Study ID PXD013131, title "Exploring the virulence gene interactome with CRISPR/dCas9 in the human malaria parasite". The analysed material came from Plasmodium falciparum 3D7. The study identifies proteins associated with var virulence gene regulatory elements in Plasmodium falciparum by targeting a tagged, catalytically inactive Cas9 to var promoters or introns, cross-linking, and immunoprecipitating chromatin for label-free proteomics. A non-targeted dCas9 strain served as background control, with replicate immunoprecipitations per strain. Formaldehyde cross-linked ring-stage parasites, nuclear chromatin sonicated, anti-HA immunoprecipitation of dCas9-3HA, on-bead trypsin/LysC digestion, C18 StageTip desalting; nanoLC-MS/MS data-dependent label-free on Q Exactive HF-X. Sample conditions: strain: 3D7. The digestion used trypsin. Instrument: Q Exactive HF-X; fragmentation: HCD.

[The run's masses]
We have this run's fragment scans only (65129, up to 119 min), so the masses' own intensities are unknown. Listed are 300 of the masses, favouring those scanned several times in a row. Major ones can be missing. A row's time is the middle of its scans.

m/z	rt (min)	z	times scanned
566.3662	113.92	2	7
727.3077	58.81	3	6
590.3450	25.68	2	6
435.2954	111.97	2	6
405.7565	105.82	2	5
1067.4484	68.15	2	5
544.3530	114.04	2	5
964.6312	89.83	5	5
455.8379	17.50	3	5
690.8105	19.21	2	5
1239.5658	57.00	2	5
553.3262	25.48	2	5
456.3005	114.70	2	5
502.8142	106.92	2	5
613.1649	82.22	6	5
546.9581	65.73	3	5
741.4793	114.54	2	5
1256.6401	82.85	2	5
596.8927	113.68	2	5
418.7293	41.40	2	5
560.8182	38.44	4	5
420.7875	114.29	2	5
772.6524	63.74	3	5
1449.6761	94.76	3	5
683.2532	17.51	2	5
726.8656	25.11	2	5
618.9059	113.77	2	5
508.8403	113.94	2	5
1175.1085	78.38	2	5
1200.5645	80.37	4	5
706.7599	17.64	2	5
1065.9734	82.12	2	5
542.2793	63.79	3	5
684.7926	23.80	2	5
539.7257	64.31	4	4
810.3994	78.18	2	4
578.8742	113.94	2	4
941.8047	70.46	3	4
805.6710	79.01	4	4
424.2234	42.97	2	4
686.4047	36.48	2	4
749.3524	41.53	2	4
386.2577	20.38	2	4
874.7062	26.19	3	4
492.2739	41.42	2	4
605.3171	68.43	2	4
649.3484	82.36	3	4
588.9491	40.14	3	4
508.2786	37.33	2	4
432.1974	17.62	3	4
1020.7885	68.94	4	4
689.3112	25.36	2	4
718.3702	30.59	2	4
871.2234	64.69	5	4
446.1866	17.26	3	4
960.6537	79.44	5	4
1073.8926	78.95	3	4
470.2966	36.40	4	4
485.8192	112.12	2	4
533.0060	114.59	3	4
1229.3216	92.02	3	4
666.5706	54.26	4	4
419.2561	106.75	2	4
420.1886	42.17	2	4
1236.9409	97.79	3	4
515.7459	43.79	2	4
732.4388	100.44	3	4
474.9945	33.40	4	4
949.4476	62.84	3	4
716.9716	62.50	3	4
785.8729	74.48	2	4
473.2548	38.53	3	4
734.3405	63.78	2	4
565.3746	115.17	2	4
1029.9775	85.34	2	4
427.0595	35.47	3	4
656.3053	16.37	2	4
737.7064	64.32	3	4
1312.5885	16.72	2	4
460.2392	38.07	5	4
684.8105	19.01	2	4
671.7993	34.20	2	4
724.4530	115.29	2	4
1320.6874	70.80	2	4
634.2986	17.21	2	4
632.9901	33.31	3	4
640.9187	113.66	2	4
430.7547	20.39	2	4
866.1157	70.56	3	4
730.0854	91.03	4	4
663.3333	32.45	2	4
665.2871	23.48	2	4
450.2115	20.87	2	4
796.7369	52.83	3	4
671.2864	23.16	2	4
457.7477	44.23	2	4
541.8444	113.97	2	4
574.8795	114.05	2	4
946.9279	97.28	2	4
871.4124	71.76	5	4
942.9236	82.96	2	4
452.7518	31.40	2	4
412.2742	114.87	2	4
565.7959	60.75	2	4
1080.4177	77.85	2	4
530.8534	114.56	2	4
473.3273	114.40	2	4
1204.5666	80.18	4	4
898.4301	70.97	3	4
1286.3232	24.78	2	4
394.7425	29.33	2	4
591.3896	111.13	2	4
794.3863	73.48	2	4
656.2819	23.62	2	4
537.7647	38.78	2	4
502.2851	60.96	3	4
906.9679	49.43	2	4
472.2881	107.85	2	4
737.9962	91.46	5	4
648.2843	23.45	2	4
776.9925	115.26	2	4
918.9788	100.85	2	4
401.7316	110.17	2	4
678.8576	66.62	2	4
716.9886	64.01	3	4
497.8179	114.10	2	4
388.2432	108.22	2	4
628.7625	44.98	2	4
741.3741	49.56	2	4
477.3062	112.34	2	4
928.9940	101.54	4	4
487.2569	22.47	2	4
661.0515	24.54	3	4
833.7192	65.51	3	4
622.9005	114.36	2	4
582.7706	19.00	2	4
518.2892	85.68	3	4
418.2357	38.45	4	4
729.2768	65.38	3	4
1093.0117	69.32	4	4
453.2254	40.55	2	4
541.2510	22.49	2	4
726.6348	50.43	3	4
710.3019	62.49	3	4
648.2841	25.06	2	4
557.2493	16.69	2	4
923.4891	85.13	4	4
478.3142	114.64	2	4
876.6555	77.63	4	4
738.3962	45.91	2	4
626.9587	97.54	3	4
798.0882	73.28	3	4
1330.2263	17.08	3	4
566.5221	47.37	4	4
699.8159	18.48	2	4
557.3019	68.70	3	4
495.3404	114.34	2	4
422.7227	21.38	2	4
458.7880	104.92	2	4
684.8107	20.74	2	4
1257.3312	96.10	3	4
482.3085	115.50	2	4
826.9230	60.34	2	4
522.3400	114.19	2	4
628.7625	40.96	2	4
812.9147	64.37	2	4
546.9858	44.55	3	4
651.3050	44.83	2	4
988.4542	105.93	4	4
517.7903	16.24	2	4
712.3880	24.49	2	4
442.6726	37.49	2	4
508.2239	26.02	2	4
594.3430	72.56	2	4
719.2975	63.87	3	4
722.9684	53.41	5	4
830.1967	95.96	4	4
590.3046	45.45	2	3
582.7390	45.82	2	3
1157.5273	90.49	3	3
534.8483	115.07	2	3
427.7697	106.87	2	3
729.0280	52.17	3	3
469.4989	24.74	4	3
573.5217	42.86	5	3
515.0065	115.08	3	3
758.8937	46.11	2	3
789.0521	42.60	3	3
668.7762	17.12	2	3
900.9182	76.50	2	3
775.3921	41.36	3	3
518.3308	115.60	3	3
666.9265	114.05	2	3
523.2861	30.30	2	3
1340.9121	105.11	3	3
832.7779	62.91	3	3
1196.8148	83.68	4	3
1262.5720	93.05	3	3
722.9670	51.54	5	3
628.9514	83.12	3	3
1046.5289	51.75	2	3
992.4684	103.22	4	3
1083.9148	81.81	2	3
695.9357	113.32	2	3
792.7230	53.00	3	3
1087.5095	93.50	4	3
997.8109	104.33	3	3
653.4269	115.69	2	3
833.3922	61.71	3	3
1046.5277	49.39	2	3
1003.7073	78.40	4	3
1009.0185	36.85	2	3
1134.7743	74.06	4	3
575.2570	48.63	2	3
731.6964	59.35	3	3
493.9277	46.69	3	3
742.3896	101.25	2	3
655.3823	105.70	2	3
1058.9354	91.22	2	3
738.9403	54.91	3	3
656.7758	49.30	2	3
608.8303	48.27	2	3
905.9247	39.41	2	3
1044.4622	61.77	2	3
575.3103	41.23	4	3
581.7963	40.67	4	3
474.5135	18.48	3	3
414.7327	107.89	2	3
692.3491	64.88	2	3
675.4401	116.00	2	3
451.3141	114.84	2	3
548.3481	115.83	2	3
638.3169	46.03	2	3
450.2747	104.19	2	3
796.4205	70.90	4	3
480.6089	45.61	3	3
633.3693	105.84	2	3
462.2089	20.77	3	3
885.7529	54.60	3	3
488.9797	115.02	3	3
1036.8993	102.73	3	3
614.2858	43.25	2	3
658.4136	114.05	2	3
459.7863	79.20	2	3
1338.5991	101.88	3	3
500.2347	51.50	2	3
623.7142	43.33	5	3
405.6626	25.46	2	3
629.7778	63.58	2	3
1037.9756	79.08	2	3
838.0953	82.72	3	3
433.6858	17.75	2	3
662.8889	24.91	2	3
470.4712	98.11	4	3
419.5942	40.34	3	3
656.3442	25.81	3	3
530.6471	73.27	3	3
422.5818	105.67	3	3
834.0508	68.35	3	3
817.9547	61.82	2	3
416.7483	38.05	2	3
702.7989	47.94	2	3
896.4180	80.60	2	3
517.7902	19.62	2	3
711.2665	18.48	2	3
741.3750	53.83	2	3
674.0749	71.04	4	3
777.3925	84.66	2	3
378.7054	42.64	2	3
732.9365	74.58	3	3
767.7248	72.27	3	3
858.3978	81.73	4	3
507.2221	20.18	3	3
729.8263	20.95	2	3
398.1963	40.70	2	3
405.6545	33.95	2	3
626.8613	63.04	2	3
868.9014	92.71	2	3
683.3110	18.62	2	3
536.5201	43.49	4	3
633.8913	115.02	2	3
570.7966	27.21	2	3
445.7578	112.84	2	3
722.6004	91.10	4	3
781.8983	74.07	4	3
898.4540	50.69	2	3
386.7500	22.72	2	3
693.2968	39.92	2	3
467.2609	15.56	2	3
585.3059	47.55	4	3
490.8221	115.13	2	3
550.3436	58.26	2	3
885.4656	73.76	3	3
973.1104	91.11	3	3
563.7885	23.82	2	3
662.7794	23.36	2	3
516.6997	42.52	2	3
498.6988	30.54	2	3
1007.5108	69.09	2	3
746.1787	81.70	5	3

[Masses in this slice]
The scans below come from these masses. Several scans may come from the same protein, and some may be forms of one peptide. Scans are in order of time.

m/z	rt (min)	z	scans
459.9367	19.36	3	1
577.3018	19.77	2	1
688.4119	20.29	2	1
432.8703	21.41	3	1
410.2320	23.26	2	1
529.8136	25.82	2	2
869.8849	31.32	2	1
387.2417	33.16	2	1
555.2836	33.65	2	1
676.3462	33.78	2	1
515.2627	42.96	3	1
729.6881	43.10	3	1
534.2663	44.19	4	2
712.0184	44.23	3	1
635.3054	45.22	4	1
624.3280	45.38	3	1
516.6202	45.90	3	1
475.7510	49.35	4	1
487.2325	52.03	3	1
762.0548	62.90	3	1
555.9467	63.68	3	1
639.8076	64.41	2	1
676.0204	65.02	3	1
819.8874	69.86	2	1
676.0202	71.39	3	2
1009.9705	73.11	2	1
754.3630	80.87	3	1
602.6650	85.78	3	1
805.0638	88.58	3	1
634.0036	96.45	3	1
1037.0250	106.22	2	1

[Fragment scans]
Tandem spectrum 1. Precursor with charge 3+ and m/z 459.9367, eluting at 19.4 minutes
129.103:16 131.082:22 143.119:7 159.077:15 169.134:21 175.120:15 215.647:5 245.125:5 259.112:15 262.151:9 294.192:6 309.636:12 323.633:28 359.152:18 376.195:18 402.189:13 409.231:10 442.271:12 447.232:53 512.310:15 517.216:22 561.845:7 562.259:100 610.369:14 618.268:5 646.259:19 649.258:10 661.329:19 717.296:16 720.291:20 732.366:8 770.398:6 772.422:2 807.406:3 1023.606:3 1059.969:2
Annotated peaks:
- 175.120: y1 +R
- 409.231: y3 +PH
- 1023.606: y9
- 512.310: y9++
- 561.845: y10++ +V
- 610.369: y11++ +P
- 159.077: b2 +SA
- 131.082: a2
Suggested sequence: SAPVSTGIKKPHR - 90%

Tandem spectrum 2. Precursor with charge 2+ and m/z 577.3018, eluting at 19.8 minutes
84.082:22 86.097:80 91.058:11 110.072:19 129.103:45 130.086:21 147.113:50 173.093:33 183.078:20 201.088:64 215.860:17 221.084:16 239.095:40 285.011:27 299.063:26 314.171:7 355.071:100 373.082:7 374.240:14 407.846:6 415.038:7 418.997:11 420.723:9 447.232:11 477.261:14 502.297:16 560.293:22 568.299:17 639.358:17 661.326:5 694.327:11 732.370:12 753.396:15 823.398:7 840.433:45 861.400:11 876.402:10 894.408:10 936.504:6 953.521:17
Annotated peaks:
- 147.113: y1 +K
- 374.240: y3 +NI
- 502.297: y4 +Q
- 639.358: y5 +H
- 753.396: y6 +N
- 840.433: y7 +S
- 420.723: y7++
- 953.521: y8 +L
- 477.261: y8++
- 201.088: b2 +EA
- 314.171: b3 +L
- 894.408: b8
- 129.103: y1-H2O
- 130.086: y1-NH3
- 823.398: y7-NH3
- 936.504: y8-NH3
- 183.078: b2-H2O
- 876.402: b8-H2O
- 173.093: a2
- 568.299: precursor-H2O++
- 84.082: immonium K-NH3
- 86.097: immonium L/I
- 110.072: immonium H
Suggested sequence: EALSNHQNIK - 99%

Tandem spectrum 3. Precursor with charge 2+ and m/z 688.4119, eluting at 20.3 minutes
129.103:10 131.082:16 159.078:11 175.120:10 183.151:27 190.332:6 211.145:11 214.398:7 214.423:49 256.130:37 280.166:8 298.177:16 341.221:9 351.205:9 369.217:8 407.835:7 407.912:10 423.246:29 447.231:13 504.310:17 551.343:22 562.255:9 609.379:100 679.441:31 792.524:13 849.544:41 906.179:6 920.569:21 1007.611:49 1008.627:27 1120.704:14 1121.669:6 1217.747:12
Annotated peaks:
- 175.120: y1 +R
- 551.343: y4 +K[Methyl]PH
- 679.441: y5 +K
- 792.524: y6 +I
- 849.544: y7 +G
- 920.569: y8 +A
- 1007.611: y9 +S
- 504.310: y9++
- 1120.704: y10 +I
- 1217.747: y11 +P
- 609.379: y11++
- 159.078: b2 +SA
- 256.130: b3 +P
- 369.217: b4 +I
- 351.205: b4-H2O
- 131.082: a2
- 341.221: a4
- 183.151: int. PI-CO
- 211.145: int. PI
- 280.166: int. PIS-H2O
- 298.177: int. PIS
Suggested sequence: SAPISAGIKK[Methyl]PHR - 45%; SAPISAGIKKPHR[Methyl] - 25%
Localization is not certain.

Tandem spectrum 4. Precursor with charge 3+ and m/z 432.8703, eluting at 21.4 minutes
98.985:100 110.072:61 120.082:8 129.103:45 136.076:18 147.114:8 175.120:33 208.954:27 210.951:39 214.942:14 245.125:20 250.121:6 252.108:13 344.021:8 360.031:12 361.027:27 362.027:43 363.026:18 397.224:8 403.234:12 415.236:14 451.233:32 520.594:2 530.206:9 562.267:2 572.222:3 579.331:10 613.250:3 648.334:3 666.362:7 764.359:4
Annotated peaks:
- 175.120: y1 +R
- 451.233: y3 +FE
- 579.331: y4 +K
- 666.362: y5 +S
- 252.108: b2 +HN
- 530.206: b4 +YD
- 613.250: b5-H2O
- 110.072: immonium H
- 120.082: immonium F
- 136.076: immonium Y
Suggested sequence: HNYDTSKFER - 95%

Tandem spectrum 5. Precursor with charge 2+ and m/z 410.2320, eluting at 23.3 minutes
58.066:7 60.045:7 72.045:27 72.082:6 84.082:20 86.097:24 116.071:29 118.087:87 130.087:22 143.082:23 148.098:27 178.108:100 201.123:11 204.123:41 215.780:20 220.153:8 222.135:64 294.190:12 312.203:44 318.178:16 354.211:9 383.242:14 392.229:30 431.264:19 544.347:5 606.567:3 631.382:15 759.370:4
Annotated peaks:
- 318.178: y3 +NGK
- 431.264: y4 +I
- 544.347: y5 +I
- 631.382: y6 +S
- 130.087: y1-NH3
- 60.045: a1
- 84.082: immonium K-NH3
- 86.097: immonium L/I
Suggested sequence: STSIINGK - 90%

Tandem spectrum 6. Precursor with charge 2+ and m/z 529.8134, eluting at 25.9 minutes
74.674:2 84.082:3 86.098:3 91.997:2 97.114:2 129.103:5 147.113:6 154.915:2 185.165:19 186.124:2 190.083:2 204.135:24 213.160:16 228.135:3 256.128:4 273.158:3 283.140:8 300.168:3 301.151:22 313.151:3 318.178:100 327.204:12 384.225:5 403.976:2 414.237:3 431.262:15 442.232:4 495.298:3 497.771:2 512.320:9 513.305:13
Annotated peaks:
- 147.113: y1 +K
- 186.124: b2 +KG
- 301.151: b3 +D
- 414.237: b4 +I
- 513.305: b5 +V
- 129.103: y1-H2O
- 283.140: b3-H2O
- 495.298: b5-H2O
- 273.158: a3
- 84.082: immonium K-NH3
- 86.098: immonium L/I
Suggested sequence: KGDIVQASLK - 80%

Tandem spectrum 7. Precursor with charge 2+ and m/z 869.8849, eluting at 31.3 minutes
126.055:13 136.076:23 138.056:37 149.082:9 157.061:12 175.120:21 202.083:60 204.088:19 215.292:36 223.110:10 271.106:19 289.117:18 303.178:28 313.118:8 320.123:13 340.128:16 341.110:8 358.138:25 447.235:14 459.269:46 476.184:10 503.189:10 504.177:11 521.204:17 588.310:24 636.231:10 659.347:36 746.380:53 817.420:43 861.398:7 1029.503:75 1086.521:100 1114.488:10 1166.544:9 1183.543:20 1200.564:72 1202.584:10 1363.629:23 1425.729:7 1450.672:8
Annotated peaks:
- 175.120: y1 +R
- 303.178: y2 +Q
- 459.269: y4 +GV
- 588.310: y5 +E
- 659.347: y6 +A
- 746.380: y7 +S
- 817.420: y8 +A
- 1029.503: y10 +PD
- 1086.521: y11 +G
- 1200.564: y12 +N
- 1363.629: y13 +Y
- 1450.672: y14 +S
- 202.083: b2 +SN
- 289.117: b3 +S
- 1183.543: y12-NH3
- 271.106: b3-H2O
- 358.138: b4-H2O
- 521.204: b5-H2O
- 636.231: b6-NH3
- 136.076: immonium Y
Suggested sequence: SNSSYNGPDASAEGVQR - 99%

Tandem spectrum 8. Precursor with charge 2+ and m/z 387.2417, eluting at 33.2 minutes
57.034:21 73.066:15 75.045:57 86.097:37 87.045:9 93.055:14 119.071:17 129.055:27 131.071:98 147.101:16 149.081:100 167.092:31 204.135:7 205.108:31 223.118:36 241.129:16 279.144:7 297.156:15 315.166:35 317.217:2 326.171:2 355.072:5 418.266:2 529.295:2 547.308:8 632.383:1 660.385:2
Annotated peaks:
- 204.135: y2 +GK
- 317.217: y3 +I
- 418.266: y4 +T
- 547.308: y5 +E
- 660.385: y6 +I
- 529.295: y5-H2O
- 86.097: immonium L/I
Suggested sequence: LIETIGK - 90%

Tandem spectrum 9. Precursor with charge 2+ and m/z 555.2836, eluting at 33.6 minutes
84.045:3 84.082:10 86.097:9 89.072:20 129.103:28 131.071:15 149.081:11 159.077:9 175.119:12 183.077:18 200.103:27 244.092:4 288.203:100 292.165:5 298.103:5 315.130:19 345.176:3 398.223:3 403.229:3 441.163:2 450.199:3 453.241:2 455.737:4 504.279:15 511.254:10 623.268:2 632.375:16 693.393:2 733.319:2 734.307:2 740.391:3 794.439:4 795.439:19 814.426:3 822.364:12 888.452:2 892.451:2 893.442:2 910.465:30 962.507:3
Annotated peaks:
- 175.119: y1 +R
- 288.203: y2 +L
- 403.229: y3 +D
- 504.279: y4 +T
- 632.375: y5 +K
- 795.439: y6 +Y
- 398.223: y6++
- 910.465: y7 +D
- 455.737: y7++
- 200.103: b2 +AQ
- 315.130: b3 +D
- 822.364: b7
- 892.451: y7-H2O
- 893.442: y7-NH3
- 511.254: y8-NH3++
- 183.077: b2-NH3
- 298.103: b3-NH3
- 244.092: int. QD
- 292.165: int. YK
- 345.176: int. KTD
- 84.045: immonium Q-NH3
- 84.082: immonium K-NH3
- 86.097: immonium L/I
Suggested sequence: AQDYKTDLR - 99%

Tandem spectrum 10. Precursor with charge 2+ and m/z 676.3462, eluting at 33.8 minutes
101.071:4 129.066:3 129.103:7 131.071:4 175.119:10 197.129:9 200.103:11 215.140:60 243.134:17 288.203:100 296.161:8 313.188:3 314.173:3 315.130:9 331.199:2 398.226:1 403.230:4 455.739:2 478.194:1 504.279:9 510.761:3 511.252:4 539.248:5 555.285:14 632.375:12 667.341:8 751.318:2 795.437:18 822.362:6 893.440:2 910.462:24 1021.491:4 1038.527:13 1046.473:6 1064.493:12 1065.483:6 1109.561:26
Against scan 9, this peptide measures about 242.13 Da heavier. The peaks in common include scan 9's y2, y3, y4, y5, y6, y6++, y7 and y7++. Shifted by that mass: scan 9's b7 to 1064.493 (b9 here).
Annotated peaks:
- 175.119: y1 +R
- 288.203: y2 +L
- 403.230: y3 +D
- 504.279: y4 +T
- 632.375: y5 +K
- 795.437: y6 +Y
- 398.226: y6++
- 910.462: y7 +D
- 455.739: y7++
- 1038.527: y8 +Q
- 1109.561: y9 +A
- 555.285: y9++
- 243.134: b2 +EI
- 314.173: b3 +A
- 1064.493: b9
- 893.440: y7-NH3
- 1021.491: y8-NH3
- 510.761: y8-H2O++
- 511.252: y8-NH3++
- 296.161: b3-H2O
- 539.248: b5-H2O
- 1046.473: b9-H2O
- 215.140: a2
- 667.341: precursor-H2O++
- 200.103: int. AQ
- 313.188: int. IAQ
- 315.130: int. AQD
- 478.194: int. AQDY
- 101.071: immonium Q
Suggested sequence: EIAQDYKTDLR - 99%

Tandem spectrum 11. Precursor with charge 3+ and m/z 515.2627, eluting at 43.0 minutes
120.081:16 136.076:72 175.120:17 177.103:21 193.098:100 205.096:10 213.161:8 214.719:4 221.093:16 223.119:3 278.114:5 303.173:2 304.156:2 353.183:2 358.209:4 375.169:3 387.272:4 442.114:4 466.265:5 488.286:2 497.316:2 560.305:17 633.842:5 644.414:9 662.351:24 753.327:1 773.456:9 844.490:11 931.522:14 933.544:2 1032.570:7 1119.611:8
Annotated peaks:
- 175.120: y1 +R
- 387.272: y3 +IV
- 644.414: y5 +KE
- 773.456: y6 +E
- 844.490: y7 +A
- 931.522: y8 +S
- 466.265: y8++
- 1032.570: y9 +T
- 1119.611: y10 +S
- 560.305: y10++
- 633.842: y11++ +F
- 662.351: y12++ +G
- 221.093: b2 +GY
- 278.114: b3 +G
- 753.327: b8-H2O
- 193.098: a2
- 177.103: int. GF-CO
- 205.096: int. GF
- 213.161: int. IV
- 120.081: immonium F
- 136.076: immonium Y
Suggested sequence: GYGFSTSAEKEIVR - 99%

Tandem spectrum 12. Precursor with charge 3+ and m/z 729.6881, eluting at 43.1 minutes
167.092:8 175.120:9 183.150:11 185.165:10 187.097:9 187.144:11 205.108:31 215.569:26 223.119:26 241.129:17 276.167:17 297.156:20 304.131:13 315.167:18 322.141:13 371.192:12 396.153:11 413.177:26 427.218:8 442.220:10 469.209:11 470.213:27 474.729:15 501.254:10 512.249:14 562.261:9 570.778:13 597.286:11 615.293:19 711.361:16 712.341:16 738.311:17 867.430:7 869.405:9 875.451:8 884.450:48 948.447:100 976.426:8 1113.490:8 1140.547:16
Annotated peaks:
- 738.311: y6
- 948.447: y8 +PL
- 474.729: y8++
- 615.293: b5
- 1140.547: b10
- 570.778: b10++
- 884.450: y8-CH4SO
- 597.286: b5-H2O
- 562.261: b10-NH3++
- 413.177: int. PSNN
- 427.218: int. PLSE
- 512.249: int. PSNNV
Suggested sequence: LNHSYIPSNNVPLSEM[Oxidation]NNK - 60%

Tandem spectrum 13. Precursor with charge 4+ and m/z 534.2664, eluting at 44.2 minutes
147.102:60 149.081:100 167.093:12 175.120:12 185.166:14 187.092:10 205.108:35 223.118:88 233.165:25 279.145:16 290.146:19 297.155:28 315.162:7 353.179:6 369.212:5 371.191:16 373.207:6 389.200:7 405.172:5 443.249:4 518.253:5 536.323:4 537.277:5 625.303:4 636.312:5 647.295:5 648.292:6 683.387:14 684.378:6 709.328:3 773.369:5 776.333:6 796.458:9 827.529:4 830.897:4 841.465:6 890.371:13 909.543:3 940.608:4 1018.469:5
Annotated peaks:
- 175.120: y1 +R
- 290.146: y2 +D
- 405.172: y3 +D
- 518.253: y4 +L
- 647.295: y5 +E
- 776.333: y6 +E
- 890.371: y7 +N
- 1018.469: y8 +K
- 709.328: y12++
- 773.369: y13++ +K
- 625.303: y16+++ +DVN
- 233.165: a2
Suggested sequence: FLDVNKDNGLKNEELDDR - 99%

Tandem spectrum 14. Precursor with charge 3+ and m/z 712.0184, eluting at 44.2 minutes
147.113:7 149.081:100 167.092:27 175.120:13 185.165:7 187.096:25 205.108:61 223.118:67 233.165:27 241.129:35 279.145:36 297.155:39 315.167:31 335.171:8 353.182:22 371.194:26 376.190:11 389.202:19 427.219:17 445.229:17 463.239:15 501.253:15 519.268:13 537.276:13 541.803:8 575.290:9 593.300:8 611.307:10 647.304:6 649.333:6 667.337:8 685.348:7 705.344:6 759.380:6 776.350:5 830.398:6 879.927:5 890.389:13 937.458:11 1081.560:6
Same neutral mass as scan 13, at another charge and at about the same time. Recurring here: that scan's y1, y5, y6 and y7.
Annotated peaks:
- 175.120: y1 +R
- 647.304: y5
- 776.350: y6 +E
- 890.389: y7 +N
- 830.398: y14++
- 879.927: y15++ +V
- 937.458: y16++ +D
- 376.190: b3 +FLD
- 233.165: a2
Suggested sequence: FLDVNKDNGLKNEELDDR - 90%

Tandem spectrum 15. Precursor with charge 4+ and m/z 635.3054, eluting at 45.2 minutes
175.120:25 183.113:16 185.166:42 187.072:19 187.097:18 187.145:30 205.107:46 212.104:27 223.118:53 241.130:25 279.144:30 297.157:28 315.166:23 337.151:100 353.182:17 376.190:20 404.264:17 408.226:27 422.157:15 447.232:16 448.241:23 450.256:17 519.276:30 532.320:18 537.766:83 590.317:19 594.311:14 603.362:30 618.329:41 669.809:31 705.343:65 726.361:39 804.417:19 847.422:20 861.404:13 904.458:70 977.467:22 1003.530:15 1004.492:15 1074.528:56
Annotated peaks:
- 175.120: y1 +R
- 404.264: y3 +TK
- 532.320: y4 +Q
- 603.362: y5 +A
- 847.422: y7 +DE
- 904.458: y8 +G
- 1003.530: y9 +V
- 212.104: b2 +NP
- 1004.492: y18-H2O++
- 594.311: b6-H2O
- 241.130: a3
- 315.166: int. KDA
Suggested sequence: NPGIMVGM[Oxidation]EEKDAFVGDEAQTKR - 45%; NPGIM[Oxidation]VGMEEKDAFVGDEAQTKR - 40%
Localization is not certain.

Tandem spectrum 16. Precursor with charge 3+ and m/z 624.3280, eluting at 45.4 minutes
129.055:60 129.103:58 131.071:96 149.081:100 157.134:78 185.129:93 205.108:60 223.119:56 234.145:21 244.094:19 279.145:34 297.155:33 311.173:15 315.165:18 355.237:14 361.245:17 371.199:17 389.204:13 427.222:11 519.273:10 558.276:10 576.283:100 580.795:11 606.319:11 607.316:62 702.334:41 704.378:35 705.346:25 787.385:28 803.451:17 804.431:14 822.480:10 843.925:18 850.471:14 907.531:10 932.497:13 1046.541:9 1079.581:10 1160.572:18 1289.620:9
Annotated peaks:
- 234.145: y2 +SK
- 576.283: y5 +PNM
- 704.378: y6 +K
- 803.451: y7 +V
- 932.497: y8 +E
- 1046.541: y9 +N
- 1160.572: y10 +N
- 580.795: y10++
- 1289.620: y11 +E
- 702.334: y12++ +N
- 787.385: y14++ +GI
- 843.925: y15++ +L
- 185.129: b2 +LA
- 355.237: b4 +LG
- 129.103: y1-H2O
- 558.276: y5-H2O
- 157.134: a2
Suggested sequence: LALGINENNEVKPNMSK - 99%

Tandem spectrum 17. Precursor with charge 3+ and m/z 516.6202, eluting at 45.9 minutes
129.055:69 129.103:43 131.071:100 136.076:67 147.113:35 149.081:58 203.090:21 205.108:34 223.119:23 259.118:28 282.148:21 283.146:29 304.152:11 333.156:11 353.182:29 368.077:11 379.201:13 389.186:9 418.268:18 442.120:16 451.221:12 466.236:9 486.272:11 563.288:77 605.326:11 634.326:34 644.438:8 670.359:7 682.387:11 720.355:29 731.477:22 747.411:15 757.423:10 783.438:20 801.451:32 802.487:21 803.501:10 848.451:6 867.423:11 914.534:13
Annotated peaks:
- 147.113: y1 +K
- 379.201: y3 +TM
- 466.236: y4 +S
- 563.288: y5 +P
- 282.148: y5++
- 634.326: y6 +A
- 747.411: y7 +L
- 848.451: y8 +T
- 486.272: b4
- 801.451: b7 +ITT
- 914.534: b8 +L
- 129.103: y1-H2O
- 682.387: b6-H2O
- 783.438: b7-H2O
Suggested sequence: LTRDITTLAPSTMK - 99%

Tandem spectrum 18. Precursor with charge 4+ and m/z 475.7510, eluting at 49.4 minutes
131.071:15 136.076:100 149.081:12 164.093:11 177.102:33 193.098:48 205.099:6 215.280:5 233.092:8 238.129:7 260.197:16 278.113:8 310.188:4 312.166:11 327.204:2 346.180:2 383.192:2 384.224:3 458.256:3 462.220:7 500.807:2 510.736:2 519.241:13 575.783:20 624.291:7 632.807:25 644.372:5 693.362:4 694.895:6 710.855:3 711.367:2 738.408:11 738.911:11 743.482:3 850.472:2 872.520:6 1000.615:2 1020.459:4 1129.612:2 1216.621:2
Relative to scan 11, this peptide measures about 356.21 Da heavier. The peaks in common include that scan's b3. Moved by the same mass, divided by the ion's charge: that scan's y3 to 743.482 (y6 here), y5 to 1000.615 (y8 here), y8++ to 644.372 (y11++ here), y10++ to 738.408 (y13++ here).
Annotated peaks:
- 260.197: y2 +IK
- 743.482: y6
- 872.520: y7 +E
- 1000.615: y8 +K
- 500.807: y8++
- 644.372: y11++ +SAE
- 694.895: y12++ +T
- 738.408: y13++ +S
- 278.113: b3 +GYG
- 193.098: a2
- 177.102: int. GF-CO
- 205.099: int. GF
- 136.076: immonium Y
- 738.911: y13++ iso1
Suggested sequence: GYGFSTSAEKEIVRDIK - 99%

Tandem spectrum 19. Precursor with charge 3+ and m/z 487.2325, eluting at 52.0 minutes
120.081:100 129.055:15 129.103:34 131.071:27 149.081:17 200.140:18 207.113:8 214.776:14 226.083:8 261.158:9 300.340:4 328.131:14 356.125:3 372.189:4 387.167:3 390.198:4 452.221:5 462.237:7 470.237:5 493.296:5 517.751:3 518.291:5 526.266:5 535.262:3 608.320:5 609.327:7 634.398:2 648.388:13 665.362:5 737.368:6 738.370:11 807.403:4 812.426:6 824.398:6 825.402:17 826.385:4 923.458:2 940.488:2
Annotated peaks:
- 261.158: y2 +NK
- 390.198: y3 +E
- 518.291: y4 +K
- 665.362: y5 +F
- 812.426: y6 +F
- 940.488: y7 +Q
- 535.262: y8++ +E
- 129.103: y1-H2O
- 372.189: y3-H2O
- 923.458: y7-NH3
- 462.237: y7-NH3++
- 526.266: y8-H2O++
- 226.083: b2-H2O
- 120.081: immonium F
Suggested sequence: ENFEQFFKENK - 99%

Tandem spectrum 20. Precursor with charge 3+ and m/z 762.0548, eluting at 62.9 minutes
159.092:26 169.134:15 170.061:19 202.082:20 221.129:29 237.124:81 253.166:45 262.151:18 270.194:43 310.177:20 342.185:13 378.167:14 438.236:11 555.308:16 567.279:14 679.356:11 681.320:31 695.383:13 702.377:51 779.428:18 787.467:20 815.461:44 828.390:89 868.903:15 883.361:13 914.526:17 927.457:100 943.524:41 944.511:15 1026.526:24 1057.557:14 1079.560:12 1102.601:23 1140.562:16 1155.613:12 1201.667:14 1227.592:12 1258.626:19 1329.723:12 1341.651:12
Annotated peaks:
- 310.177: y2 +YK
- 438.236: y3 +Q
- 567.279: y4 +E
- 681.320: y5 +N
- 828.390: y6 +F
- 927.457: y7 +V
- 1026.526: y8 +V
- 1140.562: y9 +N
- 1227.592: y10 +S
- 1341.651: y11 +N
- 270.194: b2 +LR
- 555.308: b5 +PGM
- 702.377: b6 +F
- 815.461: b7 +I
- 943.524: b8 +Q
- 1057.557: b9 +N
- 1258.626: b11 +SN
- 679.356: b12++ +V
- 253.166: b2-NH3
- 787.467: a7
- 202.082: int. NS
Suggested sequence: LRPGMFIQNSNVVFNEQYK - 99%

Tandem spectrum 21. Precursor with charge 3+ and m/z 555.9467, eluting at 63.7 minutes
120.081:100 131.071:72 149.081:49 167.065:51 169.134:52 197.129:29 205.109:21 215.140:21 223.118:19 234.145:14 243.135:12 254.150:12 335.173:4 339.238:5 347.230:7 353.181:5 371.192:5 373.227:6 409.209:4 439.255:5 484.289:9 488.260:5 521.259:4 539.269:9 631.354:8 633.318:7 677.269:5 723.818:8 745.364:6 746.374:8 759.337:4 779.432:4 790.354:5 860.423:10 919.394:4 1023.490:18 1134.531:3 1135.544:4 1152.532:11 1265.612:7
Annotated peaks:
- 234.145: y2 +SK
- 347.230: y3 +I
- 484.289: y4 +H
- 631.354: y5 +F
- 746.374: y6 +D
- 860.423: y7 +N
- 1023.490: y8 +Y
- 1152.532: y9 +E
- 1265.612: y10 +I
- 633.318: y10++
- 1134.531: y9-H2O
- 254.150: int. GPV
- 439.255: int. PVIE
- 120.081: immonium F
- 1135.544: y9-H2O iso1
Suggested sequence: FGPVIEYNDFHISK - 99%

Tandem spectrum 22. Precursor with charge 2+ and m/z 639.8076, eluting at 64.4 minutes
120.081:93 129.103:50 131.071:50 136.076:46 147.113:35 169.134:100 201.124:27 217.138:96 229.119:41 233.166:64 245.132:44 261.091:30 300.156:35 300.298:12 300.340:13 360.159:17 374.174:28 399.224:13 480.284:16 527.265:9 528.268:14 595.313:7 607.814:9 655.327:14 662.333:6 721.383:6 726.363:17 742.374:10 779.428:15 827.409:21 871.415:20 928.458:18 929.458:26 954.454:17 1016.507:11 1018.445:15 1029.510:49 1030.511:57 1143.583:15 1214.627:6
Annotated peaks:
- 147.113: y1 +K
- 480.284: y4 +YAV
- 595.313: y5 +D
- 742.374: y6 +F
- 871.415: y7 +E
- 1018.445: y8 +M[Oxidation]
- 129.103: y1-H2O
- 954.454: y8-CH4SO
- 233.166: a2
- 120.081: immonium F
- 136.076: immonium Y
Suggested sequence: FLM[Oxidation]EFDYAVK - 99%

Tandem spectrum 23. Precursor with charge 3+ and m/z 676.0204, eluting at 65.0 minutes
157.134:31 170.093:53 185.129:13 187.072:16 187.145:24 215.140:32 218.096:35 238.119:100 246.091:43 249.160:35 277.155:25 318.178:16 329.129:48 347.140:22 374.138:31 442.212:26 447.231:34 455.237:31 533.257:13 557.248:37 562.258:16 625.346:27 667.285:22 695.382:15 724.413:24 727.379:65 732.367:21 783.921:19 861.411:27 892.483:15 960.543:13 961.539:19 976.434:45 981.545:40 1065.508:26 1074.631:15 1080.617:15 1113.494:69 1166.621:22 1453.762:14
Annotated peaks:
- 318.178: y3 +NGK
- 455.237: y4 +H
- 625.346: y6 +AV
- 724.413: y7 +V
- 981.545: y10 +GSI
- 1080.617: y11 +V
- 1453.762: y14 +PEM[Oxidation]
- 727.379: y14++
- 783.921: y15++ +I
- 246.091: b2 +NM
- 347.140: b3 +T
- 695.382: y14-CH4SO++
- 329.129: b3-H2O
- 442.212: b4-H2O
- 218.096: a2
- 374.138: int. PEM[Oxidation]
Suggested sequence: NMTIIPEM[Oxidation]VGSIVAVHNGK - 99%

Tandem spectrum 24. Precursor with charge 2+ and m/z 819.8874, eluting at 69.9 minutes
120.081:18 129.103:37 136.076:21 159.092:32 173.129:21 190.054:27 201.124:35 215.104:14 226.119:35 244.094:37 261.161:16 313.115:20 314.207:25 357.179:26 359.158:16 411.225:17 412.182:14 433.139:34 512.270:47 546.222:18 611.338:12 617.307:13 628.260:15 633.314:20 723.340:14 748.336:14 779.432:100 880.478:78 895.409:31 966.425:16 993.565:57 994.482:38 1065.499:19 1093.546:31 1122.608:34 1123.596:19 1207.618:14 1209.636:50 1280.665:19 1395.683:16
Annotated peaks:
- 633.314: y5
- 748.336: y6 +D
- 895.409: y7 +F
- 994.482: y8 +V
- 1093.546: y9 +V
- 190.054: b1 +[Acetyl]-M[Oxidation]
- 433.139: b3 +NE
- 546.222: b4 +L
- 628.260: b5-NH3
- 357.179: int. NEL
- 120.081: immonium F
- 136.076: immonium Y
Suggested sequence: [Acetyl]-M[Oxidation]NELVVFDTYHGR - 90%

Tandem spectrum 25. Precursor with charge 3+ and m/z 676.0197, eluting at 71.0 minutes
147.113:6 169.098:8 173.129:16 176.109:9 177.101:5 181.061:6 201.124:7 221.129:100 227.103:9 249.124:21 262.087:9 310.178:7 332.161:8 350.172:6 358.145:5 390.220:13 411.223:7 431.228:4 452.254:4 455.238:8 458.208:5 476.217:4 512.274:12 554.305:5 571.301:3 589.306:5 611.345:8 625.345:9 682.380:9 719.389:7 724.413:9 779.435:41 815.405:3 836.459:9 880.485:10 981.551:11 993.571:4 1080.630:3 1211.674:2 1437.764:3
Same precursor as scan 23, but 6 min later. A modification may sit on another residue here, which would move the fragments between the two sites. Shared peaks include that scan's y4, y6, y7, y10 and y11.
Annotated peaks:
- 147.113: y1 +K
- 455.238: y4 +HNG
- 554.305: y5 +V
- 625.345: y6 +A
- 724.413: y7 +V
- 981.551: y10 +GSI
- 1080.630: y11 +V
- 1211.674: y12 +M
- 1437.764: y14 +PE
- 719.389: y14++
- 262.087: b2 +NM[Oxidation]
- 476.217: b4 +TI
- 589.306: b5 +I
- 815.405: b7 +PE
- 458.208: b4-H2O
- 571.301: b5-H2O
- 358.145: int. PEM
Suggested sequence: NM[Oxidation]TIIPEMVGSIVAVHNGK - 99%

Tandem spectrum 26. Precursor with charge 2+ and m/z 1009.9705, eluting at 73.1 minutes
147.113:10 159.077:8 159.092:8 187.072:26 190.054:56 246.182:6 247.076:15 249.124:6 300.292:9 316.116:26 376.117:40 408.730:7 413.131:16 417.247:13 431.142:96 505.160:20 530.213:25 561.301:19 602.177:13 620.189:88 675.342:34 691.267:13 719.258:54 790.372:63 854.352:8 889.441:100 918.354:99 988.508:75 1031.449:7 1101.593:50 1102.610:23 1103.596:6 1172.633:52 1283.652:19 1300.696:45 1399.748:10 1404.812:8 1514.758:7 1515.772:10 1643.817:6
Annotated peaks:
- 147.113: y1 +K
- 246.182: y2 +V
- 417.247: y4 +GN
- 561.301: y6 +GS
- 675.342: y7 +N
- 790.372: y8 +D
- 889.441: y9 +V
- 988.508: y10 +V
- 1101.593: y11 +L
- 1172.633: y12 +A
- 1300.696: y13 +Q
- 1399.748: y14 +V
- 1643.817: y16 +ED
- 190.054: b1 +[Acetyl]-M[Oxidation]
- 247.076: b2 +G
- 376.117: b3 +E
- 505.160: b4 +E
- 620.189: b5 +D
- 719.258: b6 +V
- 918.354: b8 +QA
- 1283.652: y13-NH3
- 602.177: b5-H2O
- 854.352: b8-CH4SO
- 691.267: a6
- 159.077: int. GE-CO
- 187.072: int. GE
- 316.116: int. GEE
- 431.142: int. GEED
Suggested sequence: [Acetyl]-M[Oxidation]GEEDVQALVVDNGSGNVK - 99%

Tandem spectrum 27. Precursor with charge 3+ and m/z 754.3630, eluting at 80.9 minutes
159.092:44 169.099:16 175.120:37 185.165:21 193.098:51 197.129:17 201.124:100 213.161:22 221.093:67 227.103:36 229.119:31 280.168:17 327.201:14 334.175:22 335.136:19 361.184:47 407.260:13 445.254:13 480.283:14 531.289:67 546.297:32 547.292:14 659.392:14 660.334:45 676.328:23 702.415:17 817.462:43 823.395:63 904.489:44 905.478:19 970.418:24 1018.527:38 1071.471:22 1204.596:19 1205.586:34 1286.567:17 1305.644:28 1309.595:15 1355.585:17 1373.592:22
Annotated peaks:
- 175.120: y1 +R
- 361.184: y3 +GE
- 531.289: y5 +GI
- 660.334: y6 +E
- 823.395: y7 +Y
- 970.418: y8 +M[Oxidation]
- 1071.471: y9 +T
- 1286.567: y12 +GGT
- 1373.592: y13 +S
- 229.119: b2 +DL
- 676.328: b6
- 1309.595: y13-CH4SO
- 1355.585: y13-H2O
- 201.124: a2
- 185.165: int. IV-CO
- 193.098: int. YG-CO
- 213.161: int. IV
- 221.093: int. YG
- 327.201: int. NIV
- 334.175: int. LYG
- 335.136: int. YGN
Suggested sequence: DLYGNIVLSGGTTM[Oxidation]YEGIGER - 99%

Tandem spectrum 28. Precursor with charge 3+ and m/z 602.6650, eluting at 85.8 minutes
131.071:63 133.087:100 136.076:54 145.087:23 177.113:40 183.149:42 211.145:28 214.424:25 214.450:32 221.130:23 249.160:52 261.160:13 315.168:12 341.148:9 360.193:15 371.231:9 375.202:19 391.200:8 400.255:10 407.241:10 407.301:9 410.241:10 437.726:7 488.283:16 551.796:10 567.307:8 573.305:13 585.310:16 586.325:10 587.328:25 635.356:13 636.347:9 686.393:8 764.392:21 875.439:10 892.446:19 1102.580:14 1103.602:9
Annotated peaks:
- 261.160: y2 +NK
- 375.202: y3 +N
- 488.283: y4 +I
- 635.356: y5 +F
- 764.392: y6 +E
- 892.446: y7 +Q
- 1102.580: y9 +PL
- 551.796: y9++
- 875.439: y7-NH3
- 437.726: y7-H2O++
- 360.193: b3-H2O
- 573.305: b6-H2O
- 686.393: b7-H2O
- 249.160: a2
- 315.168: int. TVGG
- 371.231: int. ITVG
- 136.076: immonium Y
Suggested sequence: YITVGGIPLQEFINNK - 90%

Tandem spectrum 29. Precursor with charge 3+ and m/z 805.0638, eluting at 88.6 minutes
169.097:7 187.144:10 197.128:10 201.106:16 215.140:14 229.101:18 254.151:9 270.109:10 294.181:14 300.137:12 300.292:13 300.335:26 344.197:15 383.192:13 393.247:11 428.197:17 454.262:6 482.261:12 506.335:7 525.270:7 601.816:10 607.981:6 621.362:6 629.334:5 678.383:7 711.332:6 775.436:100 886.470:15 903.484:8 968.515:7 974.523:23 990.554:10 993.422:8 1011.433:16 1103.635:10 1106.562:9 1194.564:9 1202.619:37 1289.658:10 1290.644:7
Annotated peaks:
- 294.181: y2 +FK
- 393.247: y3 +V
- 197.128: y3++
- 506.335: y4 +L
- 621.362: y5 +D
- 678.383: y6 +G
- 775.436: y7 +P
- 903.484: y8 +Q
- 974.523: y9 +A
- 1202.619: y11 +PM
- 601.816: y11++
- 1289.658: y12 +S
- 215.140: b2 +IT
- 525.270: b4 +FY
- 711.332: b6 +GE
- 1011.433: b9 +GDQ
- 886.470: y8-NH3
- 344.197: b3-H2O
- 993.422: b9-H2O
- 187.144: a2
- 201.106: int. PM-CO
- 229.101: int. PM
- 270.109: int. PGD
- 300.137: int. PMA
- 383.192: int. PGDL
- 428.197: int. PMAQ
- 482.261: int. PGDLV
Suggested sequence: ITFYGEGDQLSPMAQPGDLVFK - 99%

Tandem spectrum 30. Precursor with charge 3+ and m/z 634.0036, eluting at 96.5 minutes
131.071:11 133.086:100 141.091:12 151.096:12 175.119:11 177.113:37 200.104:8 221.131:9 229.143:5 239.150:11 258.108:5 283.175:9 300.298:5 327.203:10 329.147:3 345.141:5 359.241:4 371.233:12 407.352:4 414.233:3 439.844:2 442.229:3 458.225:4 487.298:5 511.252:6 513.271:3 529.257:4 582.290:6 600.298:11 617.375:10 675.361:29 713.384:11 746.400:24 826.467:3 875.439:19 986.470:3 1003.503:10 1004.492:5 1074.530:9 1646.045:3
Annotated peaks:
- 175.119: y1 +R
- 359.241: y3 +AI
- 487.298: y4 +Q
- 675.361: y6 +GM
- 746.400: y7 +A
- 875.439: y8 +E
- 1003.503: y9 +Q
- 1074.530: y10 +A
- 458.225: b5
- 713.384: b8 +IAA
- 826.467: b9 +I
- 986.470: y9-NH3
- 529.257: y10-NH3++
- 258.108: int. AAD
- 327.203: int. AAIA
- 329.147: int. AQE
- 345.141: int. SAAD
- 442.229: int. IAQE
Suggested sequence: ISAADIAAIAQEAGMQAIR - 98%

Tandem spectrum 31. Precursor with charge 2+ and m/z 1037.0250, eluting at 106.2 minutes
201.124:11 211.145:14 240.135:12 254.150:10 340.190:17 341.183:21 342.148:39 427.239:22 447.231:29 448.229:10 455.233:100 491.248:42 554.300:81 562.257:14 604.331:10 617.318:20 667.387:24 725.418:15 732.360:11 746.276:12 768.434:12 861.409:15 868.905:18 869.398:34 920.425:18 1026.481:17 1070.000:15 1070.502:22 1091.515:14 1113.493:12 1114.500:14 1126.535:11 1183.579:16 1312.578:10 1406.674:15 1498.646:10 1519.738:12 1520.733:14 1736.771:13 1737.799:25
Annotated peaks: nothing assigned
Suggested sequence: not identified

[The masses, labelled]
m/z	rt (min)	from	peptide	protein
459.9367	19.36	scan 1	SAPVSTGIKKPHR	a variant or close relative of Histone H3 (C6KSV0)
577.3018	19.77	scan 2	EALSNHQNIK	ATP-dependent protease ATPase subunit ClpY (Q8I377)
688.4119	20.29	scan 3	SAPISAGIKK[Methyl]PHR (only a guess)	Histone H3 (C6KSV0), if the peptide is right
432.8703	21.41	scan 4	HNYDTSKFER	2-oxoisovalerate dehydrogenase subunit alpha (Q8IEJ6)
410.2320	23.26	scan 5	STSIINGK	Heat shock protein DNAJ homologue Pfj4 (Q7KQK3)
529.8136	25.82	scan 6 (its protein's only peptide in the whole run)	KGDIVQASLK (uncertain)	Uncharacterized protein (C0H5H7), if the peptide is right (rests on one peptide)
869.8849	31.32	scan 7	SNSSYNGPDASAEGVQR	ATP-dependent protease ATPase subunit ClpY (Q8I377)
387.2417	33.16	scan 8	LIETIGK	Serine/threonine-protein phosphatase (Q8ILL9)
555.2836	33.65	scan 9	AQDYKTDLR	Histone H3 (C6KSV0)
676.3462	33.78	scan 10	EIAQDYKTDLR	Histone H3 (C6KSV0)
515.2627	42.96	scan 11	GYGFSTSAEKEIVR	ACT1
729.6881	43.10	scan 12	LNHSYIPSNNVPLSEM[Oxidation]NNK (uncertain)	Vesicle-associated membrane protein, putative (Q8IL71), if the peptide is right
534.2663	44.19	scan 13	FLDVNKDNGLKNEELDDR	P-type Ca(2+) transporter (Q76NN8)
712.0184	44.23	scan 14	FLDVNKDNGLKNEELDDR	P-type Ca(2+) transporter (Q76NN8)
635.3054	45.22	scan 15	NPGIMVGM[Oxidation]EEKDAFVGDEAQTKR (site uncertain)	ACT1
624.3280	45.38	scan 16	LALGINENNEVKPNMSK	Ribosome biogenesis protein MRT4, putative (Q8ID32)
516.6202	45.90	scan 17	LTRDITTLAPSTMK	ACT1
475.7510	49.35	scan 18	GYGFSTSAEKEIVRDIK	ACT1
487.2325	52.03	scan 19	ENFEQFFKENK	2-oxoisovalerate dehydrogenase subunit alpha (Q8IEJ6)
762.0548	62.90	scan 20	LRPGMFIQNSNVVFNEQYK	CDPK4
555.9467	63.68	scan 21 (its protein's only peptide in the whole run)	FGPVIEYNDFHISK	Serpentine receptor, putative (Q8II53) (rests on one peptide)
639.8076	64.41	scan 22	FLM[Oxidation]EFDYAVK	Rhoptry-associated protein 3 (Q8I485)
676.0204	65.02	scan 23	NMTIIPEM[Oxidation]VGSIVAVHNGK	40S ribosomal protein S19 (C0H5C2)
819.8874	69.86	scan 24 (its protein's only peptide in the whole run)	[Acetyl]-M[Oxidation]NELVVFDTYHGR	Protein transport protein SEC13 (Q8I5B3) (rests on one peptide)
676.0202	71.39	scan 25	NM[Oxidation]TIIPEMVGSIVAVHNGK	40S ribosomal protein S19 (C0H5C2)
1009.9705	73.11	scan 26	[Acetyl]-M[Oxidation]GEEDVQALVVDNGSGNVK	ACT1
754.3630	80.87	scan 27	DLYGNIVLSGGTTM[Oxidation]YEGIGER	ACT1
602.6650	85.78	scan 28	YITVGGIPLQEFINNK	L-lactate dehydrogenase (Q76NM3)
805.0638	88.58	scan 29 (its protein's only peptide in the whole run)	ITFYGEGDQLSPMAQPGDLVFK	Protein SIS1 (O96212) (rests on one peptide)
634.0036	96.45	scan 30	ISAADIAAIAQEAGMQAIR	26S protease regulatory subunit 6B, putative (Q8I1V1)
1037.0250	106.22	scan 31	unlabelled	-

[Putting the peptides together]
- Scans 1, 9 and 10: 3 peptides of Histone H3 (PF3D7_0610400, C6KSV0) or of its close relatives. Scan 3 may belong here too.
- Scans 2 and 7: 2 peptides of ATP-dependent protease ATPase subunit ClpY (PF3D7_0907400, Q8I377). These scans cover residues 666-675 and 742-758 of its 922 residues.
- Scans 4 and 19: 2 peptides of 2-oxoisovalerate dehydrogenase subunit alpha (PF3D7_1312600, Q8IEJ6). These scans cover residues 409-429 of its 429 residues.
- Scans 11, 15, 17, 18, 26 and 27: 6 peptides of Actin-1 (ACT1, Q8I4X0). These scans cover residues 1-19, 41-63, 198-214 and 293-327 of its 376 residues.